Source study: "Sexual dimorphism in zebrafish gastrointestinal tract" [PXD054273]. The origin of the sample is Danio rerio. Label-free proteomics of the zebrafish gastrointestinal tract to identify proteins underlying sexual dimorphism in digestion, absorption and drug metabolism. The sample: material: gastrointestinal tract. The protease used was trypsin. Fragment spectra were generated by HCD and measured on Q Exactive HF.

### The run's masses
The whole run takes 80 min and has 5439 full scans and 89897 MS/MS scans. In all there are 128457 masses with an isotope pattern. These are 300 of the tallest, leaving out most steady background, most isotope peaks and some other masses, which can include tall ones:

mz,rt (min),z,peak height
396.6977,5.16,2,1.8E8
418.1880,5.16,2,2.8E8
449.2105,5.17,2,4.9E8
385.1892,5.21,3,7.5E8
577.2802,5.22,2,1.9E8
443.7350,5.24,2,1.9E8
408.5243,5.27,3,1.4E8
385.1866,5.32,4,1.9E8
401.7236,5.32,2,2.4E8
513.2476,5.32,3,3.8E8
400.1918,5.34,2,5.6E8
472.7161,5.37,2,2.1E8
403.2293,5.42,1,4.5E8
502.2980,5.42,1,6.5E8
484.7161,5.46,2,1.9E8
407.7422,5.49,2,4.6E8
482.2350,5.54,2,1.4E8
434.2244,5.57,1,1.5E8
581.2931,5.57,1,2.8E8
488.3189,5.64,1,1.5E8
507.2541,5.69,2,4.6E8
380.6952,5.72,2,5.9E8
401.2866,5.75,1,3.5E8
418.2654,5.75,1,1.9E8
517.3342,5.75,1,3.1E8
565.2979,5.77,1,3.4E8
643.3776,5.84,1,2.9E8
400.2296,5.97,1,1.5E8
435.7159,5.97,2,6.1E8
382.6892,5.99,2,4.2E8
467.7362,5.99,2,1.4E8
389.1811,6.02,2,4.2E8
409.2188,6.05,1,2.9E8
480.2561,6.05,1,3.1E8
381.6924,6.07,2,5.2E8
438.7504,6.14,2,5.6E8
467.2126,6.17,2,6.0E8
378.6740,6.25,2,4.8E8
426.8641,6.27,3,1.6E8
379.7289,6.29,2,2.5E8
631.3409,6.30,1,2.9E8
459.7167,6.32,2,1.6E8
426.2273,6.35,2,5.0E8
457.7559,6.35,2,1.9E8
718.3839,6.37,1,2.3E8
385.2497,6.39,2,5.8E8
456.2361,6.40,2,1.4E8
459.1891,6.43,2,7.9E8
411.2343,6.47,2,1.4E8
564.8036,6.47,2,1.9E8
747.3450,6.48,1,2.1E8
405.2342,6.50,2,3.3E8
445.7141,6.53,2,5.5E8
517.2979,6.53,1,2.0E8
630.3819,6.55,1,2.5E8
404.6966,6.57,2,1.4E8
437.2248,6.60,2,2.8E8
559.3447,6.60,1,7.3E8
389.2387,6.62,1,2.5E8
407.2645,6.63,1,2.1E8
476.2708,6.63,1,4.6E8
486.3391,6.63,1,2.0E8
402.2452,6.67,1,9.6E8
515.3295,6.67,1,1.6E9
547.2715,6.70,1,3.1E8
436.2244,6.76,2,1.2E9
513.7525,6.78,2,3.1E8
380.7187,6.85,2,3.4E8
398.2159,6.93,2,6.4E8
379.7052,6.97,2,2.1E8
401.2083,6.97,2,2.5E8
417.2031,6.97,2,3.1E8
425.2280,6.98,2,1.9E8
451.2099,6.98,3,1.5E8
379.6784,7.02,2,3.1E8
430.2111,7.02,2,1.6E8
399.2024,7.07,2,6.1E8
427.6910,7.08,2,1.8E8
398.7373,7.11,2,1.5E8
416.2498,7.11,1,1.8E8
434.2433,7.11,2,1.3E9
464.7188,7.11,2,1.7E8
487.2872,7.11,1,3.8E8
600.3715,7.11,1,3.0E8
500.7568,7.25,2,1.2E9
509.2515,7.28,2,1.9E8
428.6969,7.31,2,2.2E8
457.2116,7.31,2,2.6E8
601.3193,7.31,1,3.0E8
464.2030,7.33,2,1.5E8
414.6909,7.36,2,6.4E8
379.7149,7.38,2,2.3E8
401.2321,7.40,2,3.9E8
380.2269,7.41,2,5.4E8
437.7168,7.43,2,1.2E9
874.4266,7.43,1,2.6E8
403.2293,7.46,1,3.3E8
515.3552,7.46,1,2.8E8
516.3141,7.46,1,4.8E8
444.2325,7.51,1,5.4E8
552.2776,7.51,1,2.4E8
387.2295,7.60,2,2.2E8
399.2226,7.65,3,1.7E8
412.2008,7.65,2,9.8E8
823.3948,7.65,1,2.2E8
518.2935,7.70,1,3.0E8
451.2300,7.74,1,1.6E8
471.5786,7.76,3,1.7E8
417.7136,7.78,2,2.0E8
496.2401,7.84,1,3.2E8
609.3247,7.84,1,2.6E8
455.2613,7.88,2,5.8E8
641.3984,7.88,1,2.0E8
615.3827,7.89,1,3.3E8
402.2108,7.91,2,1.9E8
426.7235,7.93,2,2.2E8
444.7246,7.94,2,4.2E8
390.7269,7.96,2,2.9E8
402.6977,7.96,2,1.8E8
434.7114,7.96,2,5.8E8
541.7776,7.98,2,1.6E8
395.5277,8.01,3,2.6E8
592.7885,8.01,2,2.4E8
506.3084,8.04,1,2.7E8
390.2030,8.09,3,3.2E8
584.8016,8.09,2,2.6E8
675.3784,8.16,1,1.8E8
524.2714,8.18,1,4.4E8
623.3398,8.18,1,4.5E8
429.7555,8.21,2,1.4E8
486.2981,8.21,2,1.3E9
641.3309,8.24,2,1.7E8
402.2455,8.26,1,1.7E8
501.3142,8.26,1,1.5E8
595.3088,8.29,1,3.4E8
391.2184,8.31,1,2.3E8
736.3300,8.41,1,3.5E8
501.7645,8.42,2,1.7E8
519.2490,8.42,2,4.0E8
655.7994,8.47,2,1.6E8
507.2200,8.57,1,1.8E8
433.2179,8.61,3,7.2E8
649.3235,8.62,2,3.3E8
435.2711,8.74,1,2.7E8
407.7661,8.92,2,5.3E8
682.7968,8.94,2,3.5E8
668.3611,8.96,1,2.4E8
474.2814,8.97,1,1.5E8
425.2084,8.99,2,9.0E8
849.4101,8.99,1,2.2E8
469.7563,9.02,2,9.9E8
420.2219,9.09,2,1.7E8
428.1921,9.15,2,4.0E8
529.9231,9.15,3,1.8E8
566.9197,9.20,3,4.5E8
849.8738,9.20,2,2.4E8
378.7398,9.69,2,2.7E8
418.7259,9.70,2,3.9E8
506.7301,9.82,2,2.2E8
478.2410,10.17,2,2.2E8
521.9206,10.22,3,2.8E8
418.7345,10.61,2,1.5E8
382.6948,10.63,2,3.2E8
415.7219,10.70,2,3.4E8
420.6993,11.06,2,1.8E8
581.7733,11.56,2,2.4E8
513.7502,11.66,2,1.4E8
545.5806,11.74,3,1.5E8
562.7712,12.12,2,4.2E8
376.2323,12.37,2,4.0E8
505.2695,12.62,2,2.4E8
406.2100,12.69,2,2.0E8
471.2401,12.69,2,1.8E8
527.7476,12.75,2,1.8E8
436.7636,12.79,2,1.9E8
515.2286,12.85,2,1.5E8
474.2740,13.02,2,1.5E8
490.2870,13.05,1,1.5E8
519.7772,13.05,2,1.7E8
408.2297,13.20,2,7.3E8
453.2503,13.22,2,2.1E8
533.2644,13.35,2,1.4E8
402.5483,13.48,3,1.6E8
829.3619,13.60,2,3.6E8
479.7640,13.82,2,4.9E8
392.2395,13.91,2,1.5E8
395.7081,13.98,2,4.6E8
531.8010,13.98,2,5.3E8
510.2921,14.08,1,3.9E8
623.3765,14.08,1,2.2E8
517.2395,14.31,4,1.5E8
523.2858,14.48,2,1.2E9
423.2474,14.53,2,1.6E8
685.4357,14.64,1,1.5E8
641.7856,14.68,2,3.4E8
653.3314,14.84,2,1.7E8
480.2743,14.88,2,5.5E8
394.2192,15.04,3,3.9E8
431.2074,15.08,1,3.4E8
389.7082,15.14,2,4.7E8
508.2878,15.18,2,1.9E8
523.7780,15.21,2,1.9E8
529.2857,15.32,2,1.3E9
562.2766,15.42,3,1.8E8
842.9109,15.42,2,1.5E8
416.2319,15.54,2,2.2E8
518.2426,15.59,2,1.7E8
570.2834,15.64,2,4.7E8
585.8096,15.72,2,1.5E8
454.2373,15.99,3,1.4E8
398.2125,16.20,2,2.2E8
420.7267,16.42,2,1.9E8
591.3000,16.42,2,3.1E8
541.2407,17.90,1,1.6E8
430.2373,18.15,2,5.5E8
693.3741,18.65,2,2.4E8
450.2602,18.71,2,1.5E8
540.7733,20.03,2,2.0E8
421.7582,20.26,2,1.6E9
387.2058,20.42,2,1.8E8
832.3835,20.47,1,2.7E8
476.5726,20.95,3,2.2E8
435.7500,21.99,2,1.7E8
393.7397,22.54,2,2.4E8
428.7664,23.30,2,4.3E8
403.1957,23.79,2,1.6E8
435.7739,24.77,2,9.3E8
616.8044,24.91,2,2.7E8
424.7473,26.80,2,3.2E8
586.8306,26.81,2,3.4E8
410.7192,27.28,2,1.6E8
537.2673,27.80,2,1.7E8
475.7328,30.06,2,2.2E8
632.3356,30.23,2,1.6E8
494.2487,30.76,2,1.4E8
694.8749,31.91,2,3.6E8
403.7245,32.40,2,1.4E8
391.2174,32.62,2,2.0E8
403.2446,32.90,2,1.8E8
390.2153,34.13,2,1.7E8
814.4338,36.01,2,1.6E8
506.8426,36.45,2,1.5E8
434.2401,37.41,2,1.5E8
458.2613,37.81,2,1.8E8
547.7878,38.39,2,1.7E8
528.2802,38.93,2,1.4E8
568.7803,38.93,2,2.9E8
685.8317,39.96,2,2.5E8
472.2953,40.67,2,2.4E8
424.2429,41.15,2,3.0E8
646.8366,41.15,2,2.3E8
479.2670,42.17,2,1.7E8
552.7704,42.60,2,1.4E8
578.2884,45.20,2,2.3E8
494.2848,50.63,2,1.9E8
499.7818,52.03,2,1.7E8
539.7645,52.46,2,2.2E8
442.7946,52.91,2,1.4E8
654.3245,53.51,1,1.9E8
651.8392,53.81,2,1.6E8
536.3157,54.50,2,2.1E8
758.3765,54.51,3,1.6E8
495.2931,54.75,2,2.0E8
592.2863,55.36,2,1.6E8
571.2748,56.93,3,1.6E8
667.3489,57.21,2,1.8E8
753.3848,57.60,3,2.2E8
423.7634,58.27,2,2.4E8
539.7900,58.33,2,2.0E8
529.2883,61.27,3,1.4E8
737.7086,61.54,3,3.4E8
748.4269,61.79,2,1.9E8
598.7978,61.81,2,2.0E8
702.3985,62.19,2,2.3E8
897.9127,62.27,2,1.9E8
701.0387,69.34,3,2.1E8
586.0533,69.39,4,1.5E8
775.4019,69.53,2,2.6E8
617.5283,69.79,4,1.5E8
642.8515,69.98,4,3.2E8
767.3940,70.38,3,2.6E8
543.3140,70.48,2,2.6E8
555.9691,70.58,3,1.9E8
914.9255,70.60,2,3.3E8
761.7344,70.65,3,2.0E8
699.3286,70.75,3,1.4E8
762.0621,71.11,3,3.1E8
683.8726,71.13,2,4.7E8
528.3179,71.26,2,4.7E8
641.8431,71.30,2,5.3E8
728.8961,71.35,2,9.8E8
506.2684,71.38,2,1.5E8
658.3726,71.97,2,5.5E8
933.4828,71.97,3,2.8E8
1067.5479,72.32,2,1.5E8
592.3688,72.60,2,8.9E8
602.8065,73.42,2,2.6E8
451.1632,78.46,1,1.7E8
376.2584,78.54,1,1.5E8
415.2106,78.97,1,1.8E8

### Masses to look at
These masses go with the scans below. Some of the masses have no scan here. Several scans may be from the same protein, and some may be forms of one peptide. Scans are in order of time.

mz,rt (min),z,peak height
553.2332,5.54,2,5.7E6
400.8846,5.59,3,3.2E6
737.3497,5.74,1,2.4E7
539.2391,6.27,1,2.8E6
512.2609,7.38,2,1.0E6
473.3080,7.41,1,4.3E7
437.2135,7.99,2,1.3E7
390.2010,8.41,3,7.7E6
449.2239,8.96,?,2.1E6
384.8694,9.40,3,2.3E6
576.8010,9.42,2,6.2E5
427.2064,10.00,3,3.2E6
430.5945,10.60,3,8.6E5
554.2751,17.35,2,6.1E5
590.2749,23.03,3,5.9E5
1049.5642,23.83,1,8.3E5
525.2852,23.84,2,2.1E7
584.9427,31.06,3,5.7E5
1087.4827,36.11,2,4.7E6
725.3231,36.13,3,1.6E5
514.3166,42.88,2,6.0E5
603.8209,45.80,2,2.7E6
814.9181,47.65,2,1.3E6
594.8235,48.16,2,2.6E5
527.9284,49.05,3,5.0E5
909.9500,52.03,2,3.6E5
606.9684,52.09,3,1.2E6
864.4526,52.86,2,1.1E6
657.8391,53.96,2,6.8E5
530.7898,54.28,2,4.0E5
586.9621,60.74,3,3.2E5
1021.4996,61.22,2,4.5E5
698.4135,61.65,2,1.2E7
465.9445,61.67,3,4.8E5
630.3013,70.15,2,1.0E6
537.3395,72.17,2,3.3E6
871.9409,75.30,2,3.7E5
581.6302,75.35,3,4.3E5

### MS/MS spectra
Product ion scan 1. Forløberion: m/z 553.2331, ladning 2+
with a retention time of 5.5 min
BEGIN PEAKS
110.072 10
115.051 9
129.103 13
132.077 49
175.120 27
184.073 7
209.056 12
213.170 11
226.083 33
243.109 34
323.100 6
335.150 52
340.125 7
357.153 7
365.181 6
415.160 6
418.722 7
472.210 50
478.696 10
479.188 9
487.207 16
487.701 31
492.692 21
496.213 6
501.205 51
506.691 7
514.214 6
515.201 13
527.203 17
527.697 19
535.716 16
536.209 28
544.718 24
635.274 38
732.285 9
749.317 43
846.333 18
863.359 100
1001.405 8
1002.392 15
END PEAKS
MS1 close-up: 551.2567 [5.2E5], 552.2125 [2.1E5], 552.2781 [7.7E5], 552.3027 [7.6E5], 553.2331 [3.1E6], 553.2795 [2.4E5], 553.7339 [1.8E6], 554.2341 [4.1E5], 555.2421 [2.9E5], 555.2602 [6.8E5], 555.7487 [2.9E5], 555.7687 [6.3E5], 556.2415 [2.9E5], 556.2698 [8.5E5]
Fragment assignments: 175.120 = y1 +R; 335.150 = y2 +C(cam); 472.210 = y3 +H; 635.274 = y4 +Y; 749.317 = y5 +N; 863.359 = y6 +N; 496.213 = y7^2 +Q; 243.109 = b2 +NQ; 357.153 = b3 +N; 732.285 = y5-17; 846.333 = y6-17; 487.701 = y7-17^2; 226.083 = b2-17; 340.125 = b3-17; 544.718 = prec-17^2; 110.072 = immonium H
ID: NQNNYHC(cam)R, almost certain

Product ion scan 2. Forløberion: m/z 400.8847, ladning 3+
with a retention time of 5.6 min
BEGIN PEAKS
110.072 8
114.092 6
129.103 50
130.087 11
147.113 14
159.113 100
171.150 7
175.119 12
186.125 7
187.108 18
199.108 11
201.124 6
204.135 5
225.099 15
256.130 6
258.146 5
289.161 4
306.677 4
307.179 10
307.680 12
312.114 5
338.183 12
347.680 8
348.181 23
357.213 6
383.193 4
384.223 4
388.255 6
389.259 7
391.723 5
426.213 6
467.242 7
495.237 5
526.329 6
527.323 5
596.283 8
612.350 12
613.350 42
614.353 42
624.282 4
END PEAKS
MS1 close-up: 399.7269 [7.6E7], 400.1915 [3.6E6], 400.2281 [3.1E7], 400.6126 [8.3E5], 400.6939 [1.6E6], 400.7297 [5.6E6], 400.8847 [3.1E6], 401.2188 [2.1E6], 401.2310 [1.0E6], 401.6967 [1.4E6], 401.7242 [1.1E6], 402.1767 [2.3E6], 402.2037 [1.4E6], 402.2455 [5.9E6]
Fragment assignments: 147.113 = y1 +K; 467.242 = y8^2; 383.193 = b4; 391.723 = b7^2 +RSR; 129.103 = y1-18; 130.087 = y1-17; 201.124 = y2-17
ID: IPGDRSRSNAK, about even

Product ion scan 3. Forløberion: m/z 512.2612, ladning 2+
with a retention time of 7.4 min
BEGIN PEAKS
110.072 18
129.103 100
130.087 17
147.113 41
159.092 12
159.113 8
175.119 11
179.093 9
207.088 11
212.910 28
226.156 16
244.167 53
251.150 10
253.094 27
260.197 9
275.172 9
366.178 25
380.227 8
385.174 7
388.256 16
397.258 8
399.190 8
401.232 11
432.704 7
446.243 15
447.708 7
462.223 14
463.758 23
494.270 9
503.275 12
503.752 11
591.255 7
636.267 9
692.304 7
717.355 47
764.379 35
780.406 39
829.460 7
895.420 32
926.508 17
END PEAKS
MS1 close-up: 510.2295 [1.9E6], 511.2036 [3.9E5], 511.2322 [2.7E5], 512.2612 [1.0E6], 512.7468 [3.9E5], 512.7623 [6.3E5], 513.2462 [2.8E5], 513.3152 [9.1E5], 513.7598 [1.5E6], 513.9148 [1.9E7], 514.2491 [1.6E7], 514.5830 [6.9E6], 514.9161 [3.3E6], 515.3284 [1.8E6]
Fragment assignments: 147.113 = y1 +K; 275.172 = y3 +GA; 388.256 = y4 +I; 764.379 = y8; 895.420 = y9 +M; 636.267 = b6; 129.103 = y1-18; 130.087 = y1-17; 366.178 = b7-18^2; 503.752 = prec-17^2
ID: KMSSSDIGAK, almost certain

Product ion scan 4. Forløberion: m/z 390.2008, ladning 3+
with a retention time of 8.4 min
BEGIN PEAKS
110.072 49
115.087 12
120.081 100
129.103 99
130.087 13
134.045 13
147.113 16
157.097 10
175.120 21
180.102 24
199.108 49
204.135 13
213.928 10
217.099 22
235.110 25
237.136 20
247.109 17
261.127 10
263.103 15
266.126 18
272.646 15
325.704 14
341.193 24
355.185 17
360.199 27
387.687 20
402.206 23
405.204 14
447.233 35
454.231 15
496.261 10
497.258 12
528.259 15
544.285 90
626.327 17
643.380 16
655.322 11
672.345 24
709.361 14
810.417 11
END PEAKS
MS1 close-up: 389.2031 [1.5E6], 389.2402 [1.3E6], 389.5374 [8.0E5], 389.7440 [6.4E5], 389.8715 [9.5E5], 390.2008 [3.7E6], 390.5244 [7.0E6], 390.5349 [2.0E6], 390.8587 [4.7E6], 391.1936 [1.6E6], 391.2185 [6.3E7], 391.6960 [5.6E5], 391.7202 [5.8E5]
Fragment assignments: 175.120 = y1 +R; 447.233 = y5; 544.285 = y6 +P; 272.646 = y6^2; 672.345 = y7 +Q; 528.259 = y10^2 +M(ox)VH; 261.127 = b2 +IM(ox); 360.199 = b3 +V; 497.258 = b4 +H; 405.204 = b7^2 +QPS; 655.322 = y7-17; 496.261 = y10-64^2; 110.072 = immonium H
ID: IM(ox)VHQPSGGAR, almost certain

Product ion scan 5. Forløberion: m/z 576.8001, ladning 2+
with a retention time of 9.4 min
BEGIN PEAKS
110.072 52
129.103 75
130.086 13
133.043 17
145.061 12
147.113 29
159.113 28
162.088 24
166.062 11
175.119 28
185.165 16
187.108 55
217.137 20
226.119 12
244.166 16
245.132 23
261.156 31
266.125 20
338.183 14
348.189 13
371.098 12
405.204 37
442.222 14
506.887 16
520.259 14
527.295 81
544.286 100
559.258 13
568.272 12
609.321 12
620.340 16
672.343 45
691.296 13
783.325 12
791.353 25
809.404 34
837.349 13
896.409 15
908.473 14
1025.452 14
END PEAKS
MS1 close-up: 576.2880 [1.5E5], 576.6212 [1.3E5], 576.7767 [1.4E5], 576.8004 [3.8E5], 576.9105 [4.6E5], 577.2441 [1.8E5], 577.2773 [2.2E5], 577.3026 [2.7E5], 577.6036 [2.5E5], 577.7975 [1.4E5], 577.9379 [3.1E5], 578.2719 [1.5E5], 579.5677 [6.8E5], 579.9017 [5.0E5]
Compared with scan 4, this peptide measures about 15.99 Da lighter. The peaks in common include that scan's y1, y6 and y7. Moved by the same mass, divided by the ion's charge: scan 4's b2 to 245.132, y10^2 to 520.259.
Fragment assignments: 175.119 = y1 +R; 544.286 = y6; 672.343 = y7 +Q; 809.404 = y8 +H; 405.204 = y8^2; 908.473 = y9 +V; 520.259 = y10^2 +M; 245.132 = b2 +IM; 609.321 = b5 +VHQ; 217.137 = a2; 110.072 = immonium H
ID: IMVHQPSGGAR, almost certain

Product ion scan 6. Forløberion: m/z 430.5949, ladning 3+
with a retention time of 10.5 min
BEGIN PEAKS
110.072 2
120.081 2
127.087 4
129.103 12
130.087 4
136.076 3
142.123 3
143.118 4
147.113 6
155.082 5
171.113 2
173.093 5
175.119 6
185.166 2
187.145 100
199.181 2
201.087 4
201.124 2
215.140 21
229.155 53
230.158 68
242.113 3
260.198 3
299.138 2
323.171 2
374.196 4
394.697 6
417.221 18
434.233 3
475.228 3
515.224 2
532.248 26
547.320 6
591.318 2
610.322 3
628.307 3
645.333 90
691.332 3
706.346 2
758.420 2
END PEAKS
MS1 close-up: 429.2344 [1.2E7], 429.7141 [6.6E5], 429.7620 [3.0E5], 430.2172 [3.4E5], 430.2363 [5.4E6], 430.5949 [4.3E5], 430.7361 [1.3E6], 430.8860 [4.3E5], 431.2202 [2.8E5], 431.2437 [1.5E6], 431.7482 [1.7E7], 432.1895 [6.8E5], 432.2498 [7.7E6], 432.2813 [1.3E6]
Fragment assignments: 147.113 = y1 +K; 260.198 = y2 +L; 374.196 = b7^2; 129.103 = y1-18; 130.087 = y1-17; 110.072 = immonium H
ID: KSHSHAVLVALK, about even

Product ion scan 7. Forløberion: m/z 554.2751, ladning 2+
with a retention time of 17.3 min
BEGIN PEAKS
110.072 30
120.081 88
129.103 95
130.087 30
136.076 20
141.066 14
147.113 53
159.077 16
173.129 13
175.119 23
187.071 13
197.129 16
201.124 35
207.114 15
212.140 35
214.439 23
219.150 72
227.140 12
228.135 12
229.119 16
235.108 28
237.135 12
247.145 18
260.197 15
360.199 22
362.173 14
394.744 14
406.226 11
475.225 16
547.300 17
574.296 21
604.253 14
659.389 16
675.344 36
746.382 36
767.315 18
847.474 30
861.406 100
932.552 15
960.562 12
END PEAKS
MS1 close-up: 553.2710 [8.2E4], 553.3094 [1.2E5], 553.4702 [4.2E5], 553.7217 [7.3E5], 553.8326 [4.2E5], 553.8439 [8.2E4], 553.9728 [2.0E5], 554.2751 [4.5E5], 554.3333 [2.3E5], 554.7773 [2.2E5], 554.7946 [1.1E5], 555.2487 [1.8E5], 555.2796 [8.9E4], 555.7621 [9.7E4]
Fragment assignments: 175.119 = y1 +R; 360.199 = y3 +NA; 475.225 = y4 +D; 574.296 = y5 +V; 675.344 = y6 +T; 746.382 = y7 +A; 861.406 = y8 +D; 247.145 = b2 +VF; 362.173 = b3 +D; 219.150 = a2; 159.077 = int(DA-28); 173.129 = int(TV-28); 187.071 = int(DA); 201.124 = int(TV); 120.081 = immonium F
ID: VFDATVDNAR, almost certain

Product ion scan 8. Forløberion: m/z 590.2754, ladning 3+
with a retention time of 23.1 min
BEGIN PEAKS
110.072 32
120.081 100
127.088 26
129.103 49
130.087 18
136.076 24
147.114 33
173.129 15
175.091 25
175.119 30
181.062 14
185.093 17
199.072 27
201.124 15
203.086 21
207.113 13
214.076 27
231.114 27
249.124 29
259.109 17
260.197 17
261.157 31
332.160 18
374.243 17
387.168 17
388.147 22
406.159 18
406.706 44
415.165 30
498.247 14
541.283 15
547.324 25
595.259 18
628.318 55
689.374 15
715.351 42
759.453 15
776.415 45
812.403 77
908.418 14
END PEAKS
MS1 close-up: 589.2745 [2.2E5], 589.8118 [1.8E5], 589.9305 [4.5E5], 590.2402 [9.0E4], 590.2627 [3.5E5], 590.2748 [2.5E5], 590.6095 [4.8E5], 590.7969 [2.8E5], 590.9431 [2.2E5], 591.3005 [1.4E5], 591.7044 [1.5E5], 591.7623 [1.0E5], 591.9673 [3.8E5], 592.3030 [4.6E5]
Fragment assignments: 175.119 = y1 +R; 541.283 = y4 +TQH; 628.318 = y5 +S; 715.351 = y6 +S; 812.403 = y7 +P; 406.706 = y7^2; 595.259 = b5; 415.165 = b4-17; 185.093 = int(PS); 231.114 = int(FT-18); 249.124 = int(FT); 110.072 = immonium H; 120.081 = immonium F; 136.076 = immonium Y
ID: QGVM(ox)YFTNPSSTQHR, highly likely

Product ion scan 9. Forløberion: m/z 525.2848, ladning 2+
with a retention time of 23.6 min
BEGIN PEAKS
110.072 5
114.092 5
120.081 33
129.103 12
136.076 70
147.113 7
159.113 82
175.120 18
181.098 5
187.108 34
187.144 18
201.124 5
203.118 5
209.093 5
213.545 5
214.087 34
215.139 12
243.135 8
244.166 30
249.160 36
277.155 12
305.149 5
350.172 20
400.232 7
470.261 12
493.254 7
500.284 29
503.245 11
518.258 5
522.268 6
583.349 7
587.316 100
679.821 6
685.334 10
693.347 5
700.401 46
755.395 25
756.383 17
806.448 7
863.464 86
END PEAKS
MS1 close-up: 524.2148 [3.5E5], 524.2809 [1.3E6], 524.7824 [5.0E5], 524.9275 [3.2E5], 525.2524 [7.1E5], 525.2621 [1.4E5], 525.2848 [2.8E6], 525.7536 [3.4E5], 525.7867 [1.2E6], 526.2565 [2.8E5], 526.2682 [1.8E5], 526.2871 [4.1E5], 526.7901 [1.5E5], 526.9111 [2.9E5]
Fragment assignments: 175.120 = y1 +R; 500.284 = y4 +PVE; 587.316 = y5 +S; 700.401 = y6 +I; 863.464 = y7 +Y; 187.108 = b2 +SV; 350.172 = b3 +Y; 159.113 = a2; 201.124 = int(IS); 249.160 = int(YI-28); 277.155 = int(YI); 136.076 = immonium Y
ID: SVYISPVER, almost certain

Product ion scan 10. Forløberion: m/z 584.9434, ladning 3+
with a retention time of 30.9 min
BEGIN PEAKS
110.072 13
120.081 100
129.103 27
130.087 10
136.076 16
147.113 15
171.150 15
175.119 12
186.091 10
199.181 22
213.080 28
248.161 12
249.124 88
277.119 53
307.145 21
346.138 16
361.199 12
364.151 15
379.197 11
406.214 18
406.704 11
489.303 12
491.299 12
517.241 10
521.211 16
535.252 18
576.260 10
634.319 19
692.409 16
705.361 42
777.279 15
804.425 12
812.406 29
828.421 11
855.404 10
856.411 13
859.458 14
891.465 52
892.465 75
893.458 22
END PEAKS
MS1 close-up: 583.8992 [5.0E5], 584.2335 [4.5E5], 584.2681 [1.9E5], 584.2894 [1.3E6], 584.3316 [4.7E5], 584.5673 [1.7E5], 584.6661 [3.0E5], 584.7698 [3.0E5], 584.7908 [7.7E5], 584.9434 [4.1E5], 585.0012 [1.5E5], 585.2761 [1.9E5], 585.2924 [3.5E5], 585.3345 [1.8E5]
Against scan 8, the neutral mass is about 16.00 Da lighter. Recurring here: scan 8's y1, y7 and y7^2.
Fragment assignments: 175.119 = y1 +R; 812.406 = y7; 406.704 = y7^2; 186.091 = b2 +QG; 110.072 = immonium H; 120.081 = immonium F; 136.076 = immonium Y
ID: QGVMYFTNPSSTQHR, about even
Probable co-eluting peptide: FESVAVEVC(cam)K, charge 2, m/z 584.29; its peaks: 147.113 = y1; 277.119 = b2; 307.145 = y2; 364.151 = b3; 406.214 = y3; 535.252 = y4; 634.319 = y5; 705.361 = y6; 804.425 = y7; 891.465 = y8

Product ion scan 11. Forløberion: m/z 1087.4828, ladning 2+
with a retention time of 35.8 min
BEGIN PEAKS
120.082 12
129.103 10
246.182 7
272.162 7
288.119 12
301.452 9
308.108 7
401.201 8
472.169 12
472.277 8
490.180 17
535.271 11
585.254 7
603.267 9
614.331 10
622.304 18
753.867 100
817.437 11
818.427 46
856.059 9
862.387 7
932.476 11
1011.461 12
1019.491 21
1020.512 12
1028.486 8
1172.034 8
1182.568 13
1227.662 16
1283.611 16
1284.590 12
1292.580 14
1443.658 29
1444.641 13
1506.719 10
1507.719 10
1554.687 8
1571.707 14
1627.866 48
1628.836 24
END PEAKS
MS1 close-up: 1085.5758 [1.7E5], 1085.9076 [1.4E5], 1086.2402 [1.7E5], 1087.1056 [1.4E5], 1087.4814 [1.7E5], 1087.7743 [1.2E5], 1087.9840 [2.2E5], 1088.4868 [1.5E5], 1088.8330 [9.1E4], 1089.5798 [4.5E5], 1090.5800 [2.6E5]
Fragment assignments: 535.271 = y5; 622.304 = y6 +S; 818.427 = y8 +PV; 932.476 = y9 +N; 1019.491 = y10 +S; 1182.568 = y11 +Y; 1283.611 = y12 +T; 1443.658 = y13 +C(cam); 1571.707 = y14 +Q; 490.180 = b5; 603.267 = b6 +L; 129.103 = y1-18; 1554.687 = y14-17; 472.169 = b5-18; 585.254 = b6-18; 288.119 = int(TGE); 401.201 = int(TGEL)
ID: SDTGELQC(cam)TYSNPVSSETAK, almost certain

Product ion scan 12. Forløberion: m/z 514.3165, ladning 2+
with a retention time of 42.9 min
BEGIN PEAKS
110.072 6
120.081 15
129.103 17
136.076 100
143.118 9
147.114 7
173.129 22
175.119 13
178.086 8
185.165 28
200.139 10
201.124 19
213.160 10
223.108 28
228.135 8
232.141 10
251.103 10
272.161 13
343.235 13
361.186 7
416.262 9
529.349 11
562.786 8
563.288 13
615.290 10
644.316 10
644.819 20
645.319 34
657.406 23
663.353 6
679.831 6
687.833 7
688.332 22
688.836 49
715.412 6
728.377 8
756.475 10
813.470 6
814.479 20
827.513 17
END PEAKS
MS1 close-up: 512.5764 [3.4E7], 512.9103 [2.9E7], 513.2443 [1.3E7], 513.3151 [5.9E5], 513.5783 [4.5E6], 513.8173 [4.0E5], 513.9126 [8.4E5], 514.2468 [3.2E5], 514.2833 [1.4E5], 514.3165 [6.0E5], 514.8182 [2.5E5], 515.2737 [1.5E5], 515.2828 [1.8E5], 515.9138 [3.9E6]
Fragment assignments: 175.119 = y1 +R; 416.262 = y4 +AAV; 529.349 = y5 +L; 657.406 = y6 +Q; 756.475 = y7 +V; 827.513 = y8 +A; 201.124 = b2 +SL; 272.161 = b3 +A; 173.129 = a2
ID: SLAVQLAAVR, almost certain

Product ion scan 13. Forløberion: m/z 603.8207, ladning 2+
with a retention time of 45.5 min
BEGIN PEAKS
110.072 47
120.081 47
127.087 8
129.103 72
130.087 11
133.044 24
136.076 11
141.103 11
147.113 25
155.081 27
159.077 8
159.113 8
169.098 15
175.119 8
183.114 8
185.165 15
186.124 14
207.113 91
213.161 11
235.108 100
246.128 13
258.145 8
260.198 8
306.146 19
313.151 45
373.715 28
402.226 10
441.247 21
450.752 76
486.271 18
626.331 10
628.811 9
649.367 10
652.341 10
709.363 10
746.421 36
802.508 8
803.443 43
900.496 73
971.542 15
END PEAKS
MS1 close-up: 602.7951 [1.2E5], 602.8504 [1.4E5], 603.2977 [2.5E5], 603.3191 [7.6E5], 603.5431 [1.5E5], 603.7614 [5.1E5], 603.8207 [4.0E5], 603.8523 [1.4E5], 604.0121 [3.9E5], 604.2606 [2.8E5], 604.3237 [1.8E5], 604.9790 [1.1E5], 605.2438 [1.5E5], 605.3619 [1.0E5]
Fragment assignments: 147.113 = y1 +K; 649.367 = y6; 746.421 = y7 +P; 373.715 = y7^2; 803.443 = y8 +G; 402.226 = y8^2; 900.496 = y9 +P; 450.752 = y9^2; 971.542 = y10 +A; 486.271 = y10^2; 235.108 = b2 +SF; 306.146 = b3 +A; 129.103 = y1-18; 130.087 = y1-17; 258.145 = y2-17; 207.113 = a2; 127.087 = int(PG-28); 141.103 = int(AP-28); 155.081 = int(PG); 169.098 = int(AP); 120.081 = immonium F
ID: SFAPGPGFGIQK via the M+1 peak, almost certain

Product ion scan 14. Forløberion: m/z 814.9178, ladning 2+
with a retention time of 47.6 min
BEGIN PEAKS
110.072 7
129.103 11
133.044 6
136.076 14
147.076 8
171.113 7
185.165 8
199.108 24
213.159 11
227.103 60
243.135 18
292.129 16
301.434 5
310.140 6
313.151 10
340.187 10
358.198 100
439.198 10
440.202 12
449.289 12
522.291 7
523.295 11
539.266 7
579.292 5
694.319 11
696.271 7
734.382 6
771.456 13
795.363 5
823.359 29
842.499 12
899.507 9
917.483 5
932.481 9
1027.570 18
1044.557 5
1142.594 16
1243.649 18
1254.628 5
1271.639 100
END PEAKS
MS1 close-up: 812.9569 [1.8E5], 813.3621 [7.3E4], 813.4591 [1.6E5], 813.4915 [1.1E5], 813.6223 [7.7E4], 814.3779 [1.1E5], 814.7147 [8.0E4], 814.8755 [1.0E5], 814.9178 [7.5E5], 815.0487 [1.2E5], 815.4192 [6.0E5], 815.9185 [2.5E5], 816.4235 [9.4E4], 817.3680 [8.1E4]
Fragment assignments: 358.198 = y3 +PEL; 213.159 = b2 +VL; 449.289 = b4 +VH; 771.456 = b7 +PPQ; 842.499 = b8 +A; 899.507 = b9 +G; 1027.570 = b10 +Q; 1142.594 = b11 +D; 1271.639 = b12 +E; 243.135 = y2-18; 340.187 = y3-18; 1254.628 = b12-17; 185.165 = a2; 1243.649 = a12; 199.108 = int(EP-28); 227.103 = int(EP); 579.292 = int(PPQAGQ); 110.072 = immonium H
ID: VLVHPPQAGQDEPEL, almost certain

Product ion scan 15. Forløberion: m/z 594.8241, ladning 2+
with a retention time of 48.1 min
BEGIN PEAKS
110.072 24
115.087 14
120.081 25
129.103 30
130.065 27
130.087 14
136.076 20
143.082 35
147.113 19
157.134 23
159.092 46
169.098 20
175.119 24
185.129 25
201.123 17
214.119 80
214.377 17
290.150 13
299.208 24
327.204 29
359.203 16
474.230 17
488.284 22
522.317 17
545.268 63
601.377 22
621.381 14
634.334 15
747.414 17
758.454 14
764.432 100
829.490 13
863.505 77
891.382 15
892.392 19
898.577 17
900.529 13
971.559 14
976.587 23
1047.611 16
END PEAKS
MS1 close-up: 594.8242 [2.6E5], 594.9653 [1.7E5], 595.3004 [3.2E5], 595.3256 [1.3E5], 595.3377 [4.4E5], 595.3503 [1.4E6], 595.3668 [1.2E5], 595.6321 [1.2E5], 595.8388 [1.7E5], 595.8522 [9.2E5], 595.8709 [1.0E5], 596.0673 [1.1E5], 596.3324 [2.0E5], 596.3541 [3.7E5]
Fragment assignments: 175.119 = y1 +R; 634.334 = y5; 747.414 = y6 +L; 185.129 = b2 +AL; 157.134 = a2
ID: ALEQLSLVC(cam)R, more likely than not

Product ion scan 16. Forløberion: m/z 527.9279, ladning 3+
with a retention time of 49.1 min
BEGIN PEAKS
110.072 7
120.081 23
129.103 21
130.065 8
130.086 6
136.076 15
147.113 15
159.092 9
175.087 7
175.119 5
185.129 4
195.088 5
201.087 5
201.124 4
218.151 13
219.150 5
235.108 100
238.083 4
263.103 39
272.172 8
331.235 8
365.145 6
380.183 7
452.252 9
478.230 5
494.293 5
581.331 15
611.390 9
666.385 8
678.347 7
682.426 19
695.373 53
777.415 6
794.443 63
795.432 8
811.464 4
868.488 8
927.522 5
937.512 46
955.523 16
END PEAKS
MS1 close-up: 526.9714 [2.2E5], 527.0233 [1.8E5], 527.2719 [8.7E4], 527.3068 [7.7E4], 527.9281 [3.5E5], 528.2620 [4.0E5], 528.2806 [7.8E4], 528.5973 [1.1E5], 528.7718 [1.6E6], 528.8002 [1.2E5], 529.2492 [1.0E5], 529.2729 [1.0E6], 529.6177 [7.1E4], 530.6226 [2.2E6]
Fragment assignments: 147.113 = y1 +K; 218.151 = y2 +A; 452.252 = y4 +SF; 666.385 = y6 +TI; 795.432 = y7 +E; 195.088 = b2 +GH; 129.103 = y1-18; 130.086 = y1-17; 201.124 = y2-17; 777.415 = y7-18; 110.072 = immonium H; 120.081 = immonium F; 136.076 = immonium Y; 159.092 = immonium W
ID: GHKDYWETISFAK, almost certain

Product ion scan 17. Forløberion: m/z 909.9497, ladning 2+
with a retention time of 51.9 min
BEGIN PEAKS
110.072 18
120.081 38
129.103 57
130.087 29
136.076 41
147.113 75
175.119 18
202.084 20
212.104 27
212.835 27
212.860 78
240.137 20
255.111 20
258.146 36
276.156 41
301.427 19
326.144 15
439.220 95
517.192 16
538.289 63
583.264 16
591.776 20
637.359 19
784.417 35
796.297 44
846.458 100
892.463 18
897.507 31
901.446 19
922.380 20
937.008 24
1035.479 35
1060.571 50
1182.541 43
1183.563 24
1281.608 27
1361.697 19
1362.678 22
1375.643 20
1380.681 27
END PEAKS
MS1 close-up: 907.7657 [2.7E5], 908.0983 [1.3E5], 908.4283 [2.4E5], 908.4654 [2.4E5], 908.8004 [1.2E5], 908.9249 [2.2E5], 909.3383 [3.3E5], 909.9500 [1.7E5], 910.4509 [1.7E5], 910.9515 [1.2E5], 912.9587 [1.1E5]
Fragment assignments: 147.113 = y1 +K; 276.156 = y2 +E; 439.220 = y3 +Y; 538.289 = y4 +V; 637.359 = y5 +V; 784.417 = y6 +F; 897.507 = y7 +I; 1060.571 = y8 +Y; 202.084 = b3 +GGS; 517.192 = b6 +AED; 922.380 = b9 +NKY; 1035.479 = b10 +I; 1182.541 = b11 +F; 591.776 = b11^2; 1281.608 = b12 +V; 1380.681 = b13 +V; 129.103 = y1-18; 130.087 = y1-17; 258.146 = y2-18; 255.111 = b4-18; 583.264 = b11-17^2; 1362.678 = b13-18; 901.446 = prec-17^2; 120.081 = immonium F; 136.076 = immonium Y
ID: GGSAEDNKYIFVVYEK, almost certain

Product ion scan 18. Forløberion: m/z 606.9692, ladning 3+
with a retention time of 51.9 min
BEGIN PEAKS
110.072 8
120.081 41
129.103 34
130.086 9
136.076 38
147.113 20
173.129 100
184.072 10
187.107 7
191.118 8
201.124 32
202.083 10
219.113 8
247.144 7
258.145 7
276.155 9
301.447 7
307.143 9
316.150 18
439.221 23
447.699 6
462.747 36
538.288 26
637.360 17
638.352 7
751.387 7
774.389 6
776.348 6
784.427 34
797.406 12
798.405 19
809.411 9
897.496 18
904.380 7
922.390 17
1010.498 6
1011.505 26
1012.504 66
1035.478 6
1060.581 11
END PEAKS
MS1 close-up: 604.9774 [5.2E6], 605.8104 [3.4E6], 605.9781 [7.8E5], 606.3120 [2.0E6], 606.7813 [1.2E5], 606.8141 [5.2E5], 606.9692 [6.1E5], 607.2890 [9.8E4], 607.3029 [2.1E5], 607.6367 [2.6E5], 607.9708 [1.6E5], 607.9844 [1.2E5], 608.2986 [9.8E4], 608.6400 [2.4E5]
Same neutral mass as scan 17, in a different charge state and at about the same time. The peaks in common include that scan's b10, y1, y2, y3, y4, y5, y6 and y8.
Fragment assignments: 147.113 = y1 +K; 276.155 = y2 +E; 439.221 = y3 +Y; 538.288 = y4 +V; 637.360 = y5 +V; 784.427 = y6 +F; 1060.581 = y8 +YI; 809.411 = y13^2; 202.083 = b3 +GGS; 922.390 = b9; 1035.478 = b10 +I; 129.103 = y1-18; 130.086 = y1-17; 258.145 = y2-18; 184.072 = b3-18; 904.380 = b9-18; 247.144 = int(FV); 120.081 = immonium F; 136.076 = immonium Y
ID: GGSAEDNKYIFVVYEK, almost certain

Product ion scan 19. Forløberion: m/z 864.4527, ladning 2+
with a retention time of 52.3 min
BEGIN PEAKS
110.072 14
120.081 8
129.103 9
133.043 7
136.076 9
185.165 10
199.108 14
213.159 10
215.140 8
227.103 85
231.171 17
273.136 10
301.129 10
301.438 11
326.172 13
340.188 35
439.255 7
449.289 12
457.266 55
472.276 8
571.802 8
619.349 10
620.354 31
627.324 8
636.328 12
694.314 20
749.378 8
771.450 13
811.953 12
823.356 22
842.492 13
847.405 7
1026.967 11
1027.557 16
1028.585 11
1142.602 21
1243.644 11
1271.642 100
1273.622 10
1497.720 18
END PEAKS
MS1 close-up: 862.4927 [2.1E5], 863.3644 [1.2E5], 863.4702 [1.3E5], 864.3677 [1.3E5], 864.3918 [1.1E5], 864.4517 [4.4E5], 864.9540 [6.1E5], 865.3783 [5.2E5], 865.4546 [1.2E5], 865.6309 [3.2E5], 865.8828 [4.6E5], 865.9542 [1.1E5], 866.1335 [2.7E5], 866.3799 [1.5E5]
Against scan 14, this peptide measures about 99.07 Da heavier. The peaks in common include that scan's b2, b4, b7, b8, b10, b11 and b12. Moved by the same mass: that scan's y3 to 457.266 (y4 here).
Fragment assignments: 231.171 = y2 +LV; 457.266 = y4 +PE; 213.159 = b2 +VL; 449.289 = b4 +VH; 771.450 = b7 +PPQ; 842.492 = b8 +A; 1027.557 = b10 +GQ; 1142.602 = b11 +D; 571.802 = b11^2; 1271.642 = b12 +E; 636.328 = b12^2; 1497.720 = b14 +PE; 749.378 = b14^2; 439.255 = y4-18; 627.324 = b12-18^2; 185.165 = a2; 1243.644 = a12; 199.108 = int(EP-28); 227.103 = int(EP); 340.188 = int(PEL); 110.072 = immonium H
ID: VLVHPPQAGQDEPELV, almost certain

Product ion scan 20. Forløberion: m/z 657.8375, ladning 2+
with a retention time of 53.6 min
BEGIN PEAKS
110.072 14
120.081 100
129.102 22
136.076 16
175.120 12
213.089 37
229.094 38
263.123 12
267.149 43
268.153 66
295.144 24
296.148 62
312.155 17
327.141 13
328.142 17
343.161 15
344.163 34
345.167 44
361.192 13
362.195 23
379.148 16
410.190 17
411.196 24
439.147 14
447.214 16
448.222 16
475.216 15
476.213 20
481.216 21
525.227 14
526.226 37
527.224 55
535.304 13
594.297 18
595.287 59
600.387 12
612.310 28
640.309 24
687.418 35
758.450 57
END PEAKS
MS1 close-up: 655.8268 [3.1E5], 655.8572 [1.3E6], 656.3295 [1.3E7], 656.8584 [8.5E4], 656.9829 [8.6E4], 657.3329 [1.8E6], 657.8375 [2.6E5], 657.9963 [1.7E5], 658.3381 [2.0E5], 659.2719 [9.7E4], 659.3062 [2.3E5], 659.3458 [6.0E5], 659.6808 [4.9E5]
Fragment assignments: 175.120 = y1 +R; 600.387 = y6; 687.418 = y7 +S; 758.450 = y8 +A; 535.304 = y11^2 +PDV; 439.147 = b4-18
ID: EDPDVASAVAAIR via the M+1 peak, highly likely

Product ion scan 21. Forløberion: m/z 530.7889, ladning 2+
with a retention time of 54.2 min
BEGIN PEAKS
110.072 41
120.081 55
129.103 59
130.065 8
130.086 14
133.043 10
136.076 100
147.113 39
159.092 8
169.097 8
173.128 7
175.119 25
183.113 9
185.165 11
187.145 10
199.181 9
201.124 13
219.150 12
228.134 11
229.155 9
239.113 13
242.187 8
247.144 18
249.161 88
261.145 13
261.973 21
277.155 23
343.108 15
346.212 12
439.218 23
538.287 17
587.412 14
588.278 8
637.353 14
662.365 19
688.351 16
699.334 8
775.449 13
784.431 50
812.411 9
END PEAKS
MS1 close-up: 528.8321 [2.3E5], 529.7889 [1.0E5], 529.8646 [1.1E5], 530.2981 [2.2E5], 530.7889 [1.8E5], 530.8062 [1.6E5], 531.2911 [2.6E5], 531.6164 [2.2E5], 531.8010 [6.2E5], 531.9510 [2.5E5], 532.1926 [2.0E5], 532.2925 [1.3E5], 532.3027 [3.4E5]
Compared with scan 17, the neutral mass is about 758.32 Da lighter. Shared peaks include that scan's y1, y3, y4, y5 and y6. Shifted by that mass: scan 17's b10 to 277.155 (b2 here).
Fragment assignments: 147.113 = y1 +K; 439.218 = y3 +YE; 538.287 = y4 +V; 637.353 = y5 +V; 784.431 = y6 +F; 277.155 = b2 +YI; 129.103 = y1-18; 130.086 = y1-17; 249.161 = a2; 219.150 = int(FV-28); 247.144 = int(FV); 346.212 = int(FVV); 120.081 = immonium F; 136.076 = immonium Y
ID: YIFVVYEK, highly likely

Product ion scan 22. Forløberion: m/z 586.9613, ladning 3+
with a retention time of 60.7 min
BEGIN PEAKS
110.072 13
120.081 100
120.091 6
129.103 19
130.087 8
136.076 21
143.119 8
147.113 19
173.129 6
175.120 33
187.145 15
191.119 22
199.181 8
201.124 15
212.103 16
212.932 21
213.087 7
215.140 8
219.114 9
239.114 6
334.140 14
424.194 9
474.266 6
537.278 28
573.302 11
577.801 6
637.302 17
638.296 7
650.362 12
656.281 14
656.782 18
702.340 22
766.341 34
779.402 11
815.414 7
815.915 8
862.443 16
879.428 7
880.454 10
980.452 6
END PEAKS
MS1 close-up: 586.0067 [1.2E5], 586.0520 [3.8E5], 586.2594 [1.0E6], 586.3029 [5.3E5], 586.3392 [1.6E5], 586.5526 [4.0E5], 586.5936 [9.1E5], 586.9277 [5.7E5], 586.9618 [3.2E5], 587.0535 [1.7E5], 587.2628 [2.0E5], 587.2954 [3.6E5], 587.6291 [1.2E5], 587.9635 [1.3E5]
Fragment assignments: 175.120 = y1 +R; 637.302 = y5; 766.341 = y6 +E; 879.428 = y7 +I; 239.114 = b2 +HT; 424.194 = b4 +GQ; 537.278 = b5 +L; 650.362 = b6 +L; 779.402 = b7 +E; 880.454 = b8 +T; 573.302 = y5-64; 702.340 = y6-64; 862.443 = b8-18; 110.072 = immonium H
ID: HTGQLLETIESVM(ox)ER, almost certain

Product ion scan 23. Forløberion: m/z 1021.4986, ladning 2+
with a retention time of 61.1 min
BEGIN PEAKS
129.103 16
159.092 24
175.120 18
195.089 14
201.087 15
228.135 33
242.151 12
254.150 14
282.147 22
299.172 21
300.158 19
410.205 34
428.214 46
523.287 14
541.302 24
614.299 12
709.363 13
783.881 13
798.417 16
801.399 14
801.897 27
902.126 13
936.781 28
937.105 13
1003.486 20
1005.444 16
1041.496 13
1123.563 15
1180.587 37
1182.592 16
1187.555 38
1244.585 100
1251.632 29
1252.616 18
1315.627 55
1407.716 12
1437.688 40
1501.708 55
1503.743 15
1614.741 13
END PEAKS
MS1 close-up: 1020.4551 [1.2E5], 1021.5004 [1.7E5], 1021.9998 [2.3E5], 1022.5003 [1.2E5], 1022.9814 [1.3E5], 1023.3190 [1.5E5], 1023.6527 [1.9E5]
Fragment assignments: 1003.486 = y9; 1187.555 = y11 +PS; 1244.585 = y12 +G; 1315.627 = y13 +A; 1501.708 = y14 +W; 201.087 = b2 +EA; 300.158 = b3 +V; 428.214 = b4 +Q; 541.302 = b5 +I; 798.417 = b7 +WA; 129.103 = y1-18; 1123.563 = y11-64; 1180.587 = y12-64; 1251.632 = y13-64; 282.147 = b3-18; 410.205 = b4-18; 523.287 = b5-18; 709.363 = b6-18; 228.135 = int(VQ); 242.151 = int(QI); 299.172 = int(AVQ); 159.092 = immonium W
ID: EAVQIWAGPSGYSTM(ox)TSLK, highly likely

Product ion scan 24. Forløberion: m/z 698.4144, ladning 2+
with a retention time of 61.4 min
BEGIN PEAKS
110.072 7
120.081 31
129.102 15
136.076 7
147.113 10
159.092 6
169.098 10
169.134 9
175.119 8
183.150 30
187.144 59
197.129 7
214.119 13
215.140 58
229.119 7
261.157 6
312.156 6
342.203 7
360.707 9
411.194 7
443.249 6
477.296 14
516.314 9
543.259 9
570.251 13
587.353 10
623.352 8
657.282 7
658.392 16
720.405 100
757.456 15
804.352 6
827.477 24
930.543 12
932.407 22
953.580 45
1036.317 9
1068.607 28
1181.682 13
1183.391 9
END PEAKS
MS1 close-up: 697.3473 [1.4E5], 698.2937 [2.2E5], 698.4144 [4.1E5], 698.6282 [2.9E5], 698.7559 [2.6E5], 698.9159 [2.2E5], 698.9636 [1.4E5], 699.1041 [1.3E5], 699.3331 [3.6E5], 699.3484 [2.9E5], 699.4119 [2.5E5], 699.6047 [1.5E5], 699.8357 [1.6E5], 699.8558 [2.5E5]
Fragment assignments: 147.113 = y1 +K; 516.314 = y5; 587.353 = y6 +A; 658.392 = y7 +A; 757.456 = y8 +V; 953.580 = y10 +PV; 477.296 = y10^2; 1068.607 = y11 +D; 1181.682 = y12 +I; 215.140 = b2 +TL; 443.249 = b4 +ID; 129.102 = y1-18; 197.129 = b2-18; 187.144 = a2; 229.119 = int(ID); 312.156 = int(DPV); 342.203 = int(LID)
ID: TLIDPVVAAGALQK, almost certain

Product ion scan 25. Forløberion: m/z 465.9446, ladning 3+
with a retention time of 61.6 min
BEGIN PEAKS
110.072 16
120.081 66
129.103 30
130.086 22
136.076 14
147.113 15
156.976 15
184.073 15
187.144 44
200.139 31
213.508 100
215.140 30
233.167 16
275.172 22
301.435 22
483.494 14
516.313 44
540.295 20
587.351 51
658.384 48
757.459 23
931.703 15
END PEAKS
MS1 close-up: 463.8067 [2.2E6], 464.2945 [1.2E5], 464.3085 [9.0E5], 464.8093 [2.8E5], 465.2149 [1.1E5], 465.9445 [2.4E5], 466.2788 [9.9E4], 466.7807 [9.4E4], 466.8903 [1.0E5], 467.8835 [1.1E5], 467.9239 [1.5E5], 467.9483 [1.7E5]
Same neutral mass as scan 24, at another charge and at about the same time. Recurring here: that scan's b2, y1, y5, y6, y7 and y8.
Fragment assignments: 147.113 = y1 +K; 275.172 = y2 +Q; 516.313 = y5 +GAL; 587.351 = y6 +A; 658.384 = y7 +A; 757.459 = y8 +V; 215.140 = b2 +TL; 540.295 = b5 +IDP; 129.103 = y1-18; 130.086 = y1-17; 187.144 = a2
ID: TLIDPVVAAGALQK, almost certain

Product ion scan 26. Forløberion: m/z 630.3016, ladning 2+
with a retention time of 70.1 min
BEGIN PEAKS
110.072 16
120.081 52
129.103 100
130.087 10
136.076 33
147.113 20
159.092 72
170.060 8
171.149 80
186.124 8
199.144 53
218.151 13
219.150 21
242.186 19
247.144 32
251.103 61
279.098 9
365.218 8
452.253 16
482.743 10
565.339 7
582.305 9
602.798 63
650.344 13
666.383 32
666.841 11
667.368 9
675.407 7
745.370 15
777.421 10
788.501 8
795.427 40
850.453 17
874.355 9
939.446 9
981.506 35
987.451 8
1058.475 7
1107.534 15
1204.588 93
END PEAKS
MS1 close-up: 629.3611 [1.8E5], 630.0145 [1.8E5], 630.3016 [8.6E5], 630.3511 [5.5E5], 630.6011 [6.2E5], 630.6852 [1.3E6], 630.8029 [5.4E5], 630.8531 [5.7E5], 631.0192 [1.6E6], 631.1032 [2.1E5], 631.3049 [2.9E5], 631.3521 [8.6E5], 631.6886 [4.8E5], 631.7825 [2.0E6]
Relative to scan 16, the neutral mass is about 322.17 Da lighter. The peaks in common include scan 16's y1, y2, y4, y6 and y7.
Fragment assignments: 147.113 = y1 +K; 218.151 = y2 +A; 365.218 = y3 +F; 452.253 = y4 +S; 565.339 = y5 +I; 666.383 = y6 +T; 795.427 = y7 +E; 981.506 = y8 +W; 279.098 = b2 +DY; 129.103 = y1-18; 130.087 = y1-17; 777.421 = y7-18; 482.743 = y8-17^2; 251.103 = a2; 120.081 = immonium F; 136.076 = immonium Y; 159.092 = immonium W
ID: DYWETISFAK, almost certain

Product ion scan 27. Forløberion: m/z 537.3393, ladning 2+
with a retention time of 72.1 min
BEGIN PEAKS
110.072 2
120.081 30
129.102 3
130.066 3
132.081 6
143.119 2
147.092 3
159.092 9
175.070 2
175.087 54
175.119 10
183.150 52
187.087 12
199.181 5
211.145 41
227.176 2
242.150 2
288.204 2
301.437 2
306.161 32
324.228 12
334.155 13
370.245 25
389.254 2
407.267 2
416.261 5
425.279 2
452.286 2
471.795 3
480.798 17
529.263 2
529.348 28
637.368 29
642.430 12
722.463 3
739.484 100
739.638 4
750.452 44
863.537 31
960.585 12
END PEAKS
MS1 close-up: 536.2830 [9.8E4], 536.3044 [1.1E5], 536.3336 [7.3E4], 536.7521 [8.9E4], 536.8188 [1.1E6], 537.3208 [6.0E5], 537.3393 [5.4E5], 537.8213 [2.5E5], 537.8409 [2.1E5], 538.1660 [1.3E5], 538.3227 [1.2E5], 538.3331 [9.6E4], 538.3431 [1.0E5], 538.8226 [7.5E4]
Fragment assignments: 175.119 = y1 +R; 288.204 = y2 +L; 389.254 = y3 +T; 637.368 = y5 +TF; 750.452 = y6 +L; 863.537 = y7 +L; 960.585 = y8 +P; 480.798 = y8^2; 211.145 = b2 +IP; 324.228 = b3 +L; 471.795 = y8-18^2; 183.150 = a2; 199.181 = int(LL-28); 227.176 = int(LL); 425.279 = int(PLLT); 120.081 = immonium F
ID: IPLLTFTLR, almost certain

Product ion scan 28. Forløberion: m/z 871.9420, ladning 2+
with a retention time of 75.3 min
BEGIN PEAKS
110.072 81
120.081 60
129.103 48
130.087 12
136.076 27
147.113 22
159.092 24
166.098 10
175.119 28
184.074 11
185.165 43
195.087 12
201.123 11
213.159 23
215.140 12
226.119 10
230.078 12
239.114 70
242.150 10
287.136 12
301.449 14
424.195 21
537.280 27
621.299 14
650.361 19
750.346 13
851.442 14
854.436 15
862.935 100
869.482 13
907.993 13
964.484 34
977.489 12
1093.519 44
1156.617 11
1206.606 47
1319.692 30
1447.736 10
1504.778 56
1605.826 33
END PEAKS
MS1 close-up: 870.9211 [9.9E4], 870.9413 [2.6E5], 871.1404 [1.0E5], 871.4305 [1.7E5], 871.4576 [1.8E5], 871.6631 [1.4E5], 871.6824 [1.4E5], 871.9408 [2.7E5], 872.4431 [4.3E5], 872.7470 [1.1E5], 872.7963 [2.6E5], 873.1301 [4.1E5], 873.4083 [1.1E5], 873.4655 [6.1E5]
Against scan 22, this peptide measures about 15.99 Da lighter. Recurring here: scan 22's b2, b4, b5, b6 and y1. Shifted by that mass: scan 22's y5 to 621.299, y6 to 750.346.
Fragment assignments: 175.119 = y1 +R; 621.299 = y5; 750.346 = y6 +E; 964.484 = y8 +TI; 1093.519 = y9 +E; 1206.606 = y10 +L; 1319.692 = y11 +L; 1447.736 = y12 +Q; 1504.778 = y13 +G; 1605.826 = y14 +T; 239.114 = b2 +HT; 424.195 = b4 +GQ; 537.280 = b5 +L; 650.361 = b6 +L; 287.136 = y2-17; 862.935 = prec-18^2; 215.140 = int(TI); 242.150 = int(QL); 110.072 = immonium H
ID: HTGQLLETIESVMER, almost certain

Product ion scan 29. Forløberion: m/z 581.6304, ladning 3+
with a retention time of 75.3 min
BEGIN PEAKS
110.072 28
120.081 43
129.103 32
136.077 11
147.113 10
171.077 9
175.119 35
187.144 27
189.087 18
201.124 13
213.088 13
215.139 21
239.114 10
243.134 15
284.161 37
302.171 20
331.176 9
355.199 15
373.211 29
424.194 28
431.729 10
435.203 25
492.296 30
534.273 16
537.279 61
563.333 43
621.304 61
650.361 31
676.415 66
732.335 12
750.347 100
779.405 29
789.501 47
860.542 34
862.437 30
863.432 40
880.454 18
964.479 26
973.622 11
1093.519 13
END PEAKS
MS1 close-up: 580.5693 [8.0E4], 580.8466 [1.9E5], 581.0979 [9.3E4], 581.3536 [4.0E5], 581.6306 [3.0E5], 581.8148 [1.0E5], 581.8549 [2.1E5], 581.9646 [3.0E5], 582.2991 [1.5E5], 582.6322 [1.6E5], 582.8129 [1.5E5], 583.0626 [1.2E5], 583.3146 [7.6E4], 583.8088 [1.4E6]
Same neutral mass as scan 28, in a different charge state and at about the same time. Recurring here: scan 28's b4, b5, b6, y1, y5, y6, y8 and y9.
Fragment assignments: 175.119 = y1 +R; 435.203 = y3 +ME; 534.273 = y4 +V; 621.304 = y5 +S; 750.347 = y6 +E; 863.432 = y7 +I; 964.479 = y8 +T; 1093.519 = y9 +E; 239.114 = b2 +HT; 424.194 = b4 +GQ; 537.279 = b5 +L; 650.361 = b6 +L; 779.405 = b7 +E; 880.454 = b8 +T; 732.335 = y6-18; 862.437 = b8-18; 431.729 = b8-18^2; 187.144 = int(TI-28); 215.139 = int(TI); 243.134 = int(LE); 110.072 = immonium H
ID: HTGQLLETIESVMER, almost certain
Probable co-eluting peptide: STLAILAGLFR, charge 2, m/z 581.35; its peaks: 189.087 = b2; 302.171 = b3; 373.211 = b4; 492.296 = y4; 563.333 = y5; 676.415 = y6; 789.501 = y7; 860.542 = y8; 973.622 = y9

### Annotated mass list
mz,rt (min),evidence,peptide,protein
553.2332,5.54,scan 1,NQNNYHC(cam)R,neu1
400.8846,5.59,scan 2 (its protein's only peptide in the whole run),IPGDRSRSNAK (only a guess),"Zinc finger protein isoform X1 (A0A8M2B389), if the peptide is right (rests on one peptide)"
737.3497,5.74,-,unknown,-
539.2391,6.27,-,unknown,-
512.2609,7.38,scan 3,KMSSSDIGAK,neu1
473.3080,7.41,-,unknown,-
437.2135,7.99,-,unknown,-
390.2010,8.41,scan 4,IM(ox)VHQPSGGAR,clpp
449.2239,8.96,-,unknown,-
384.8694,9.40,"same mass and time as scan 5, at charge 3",IMVHQPSGGAR,clpp
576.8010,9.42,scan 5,IMVHQPSGGAR,clpp
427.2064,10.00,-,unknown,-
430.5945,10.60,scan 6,KSHSHAVLVALK (uncertain),"psma1, if the peptide is right"
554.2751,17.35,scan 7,VFDATVDNAR,krt18b (or a close relative)
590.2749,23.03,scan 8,QGVM(ox)YFTNPSSTQHR,neu1
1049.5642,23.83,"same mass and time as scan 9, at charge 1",SVYISPVER,Sc:d0175 (A4JYL4)
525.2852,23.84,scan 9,SVYISPVER,Sc:d0175 (A4JYL4)
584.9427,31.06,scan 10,QGVMYFTNPSSTQHR (uncertain),"neu1, if the peptide is right"
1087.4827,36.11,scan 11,SDTGELQC(cam)TYSNPVSSETAK,Sc:d0175 (A4JYL4)
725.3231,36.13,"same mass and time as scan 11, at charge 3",SDTGELQC(cam)TYSNPVSSETAK,Sc:d0175 (A4JYL4)
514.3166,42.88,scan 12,SLAVQLAAVR,get3
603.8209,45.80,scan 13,SFAPGPGFGIQK via the M+1 peak,neu1
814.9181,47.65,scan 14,VLVHPPQAGQDEPEL,clpp
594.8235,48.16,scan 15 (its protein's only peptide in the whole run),ALEQLSLVC(cam)R (uncertain),"fbxo9, if the peptide is right (rests on one peptide)"
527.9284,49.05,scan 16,GHKDYWETISFAK,neu1
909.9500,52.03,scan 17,GGSAEDNKYIFVVYEK,neu1
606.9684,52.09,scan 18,GGSAEDNKYIFVVYEK,neu1
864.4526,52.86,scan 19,VLVHPPQAGQDEPELV,clpp
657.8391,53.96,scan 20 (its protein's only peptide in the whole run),EDPDVASAVAAIR via the M+1 peak,eif2b1 (rests on one peptide)
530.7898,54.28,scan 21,YIFVVYEK,neu1
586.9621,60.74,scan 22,HTGQLLETIESVM(ox)ER,clpp
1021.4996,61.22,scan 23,EAVQIWAGPSGYSTM(ox)TSLK,neu1
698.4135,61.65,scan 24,TLIDPVVAAGALQK,neu1
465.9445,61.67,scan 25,TLIDPVVAAGALQK,neu1
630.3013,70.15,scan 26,DYWETISFAK,neu1
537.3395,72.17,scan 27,IPLLTFTLR,neu1
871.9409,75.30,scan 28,HTGQLLETIESVMER,clpp
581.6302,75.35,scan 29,HTGQLLETIESVMER,clpp

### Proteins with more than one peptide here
- Scans 1, 3, 8, 13, 16, 17, 18, 21, 23, 24, 25, 26 and 27: 11 peptides of Sialidase-1 (neu1, Q1LWP9). These scans cover residues 50-58, 69-78, 166-177, 252-259, 283-311 and 329-376 of its 383 residues. Scan 10 may belong here too.
- Scans 4, 5, 14, 19, 22, 28 and 29: 4 peptides of ATP-dependent Clp protease proteolytic subunit (clpp, Q502B9). These scans cover residues 146-156, 183-197 and 215-230 of its 266 residues.
- Scans 9 and 11: 2 peptides of Sc:d0175 (sc:d0175, A4JYL4). These scans cover residues 182-210 of its 414 residues.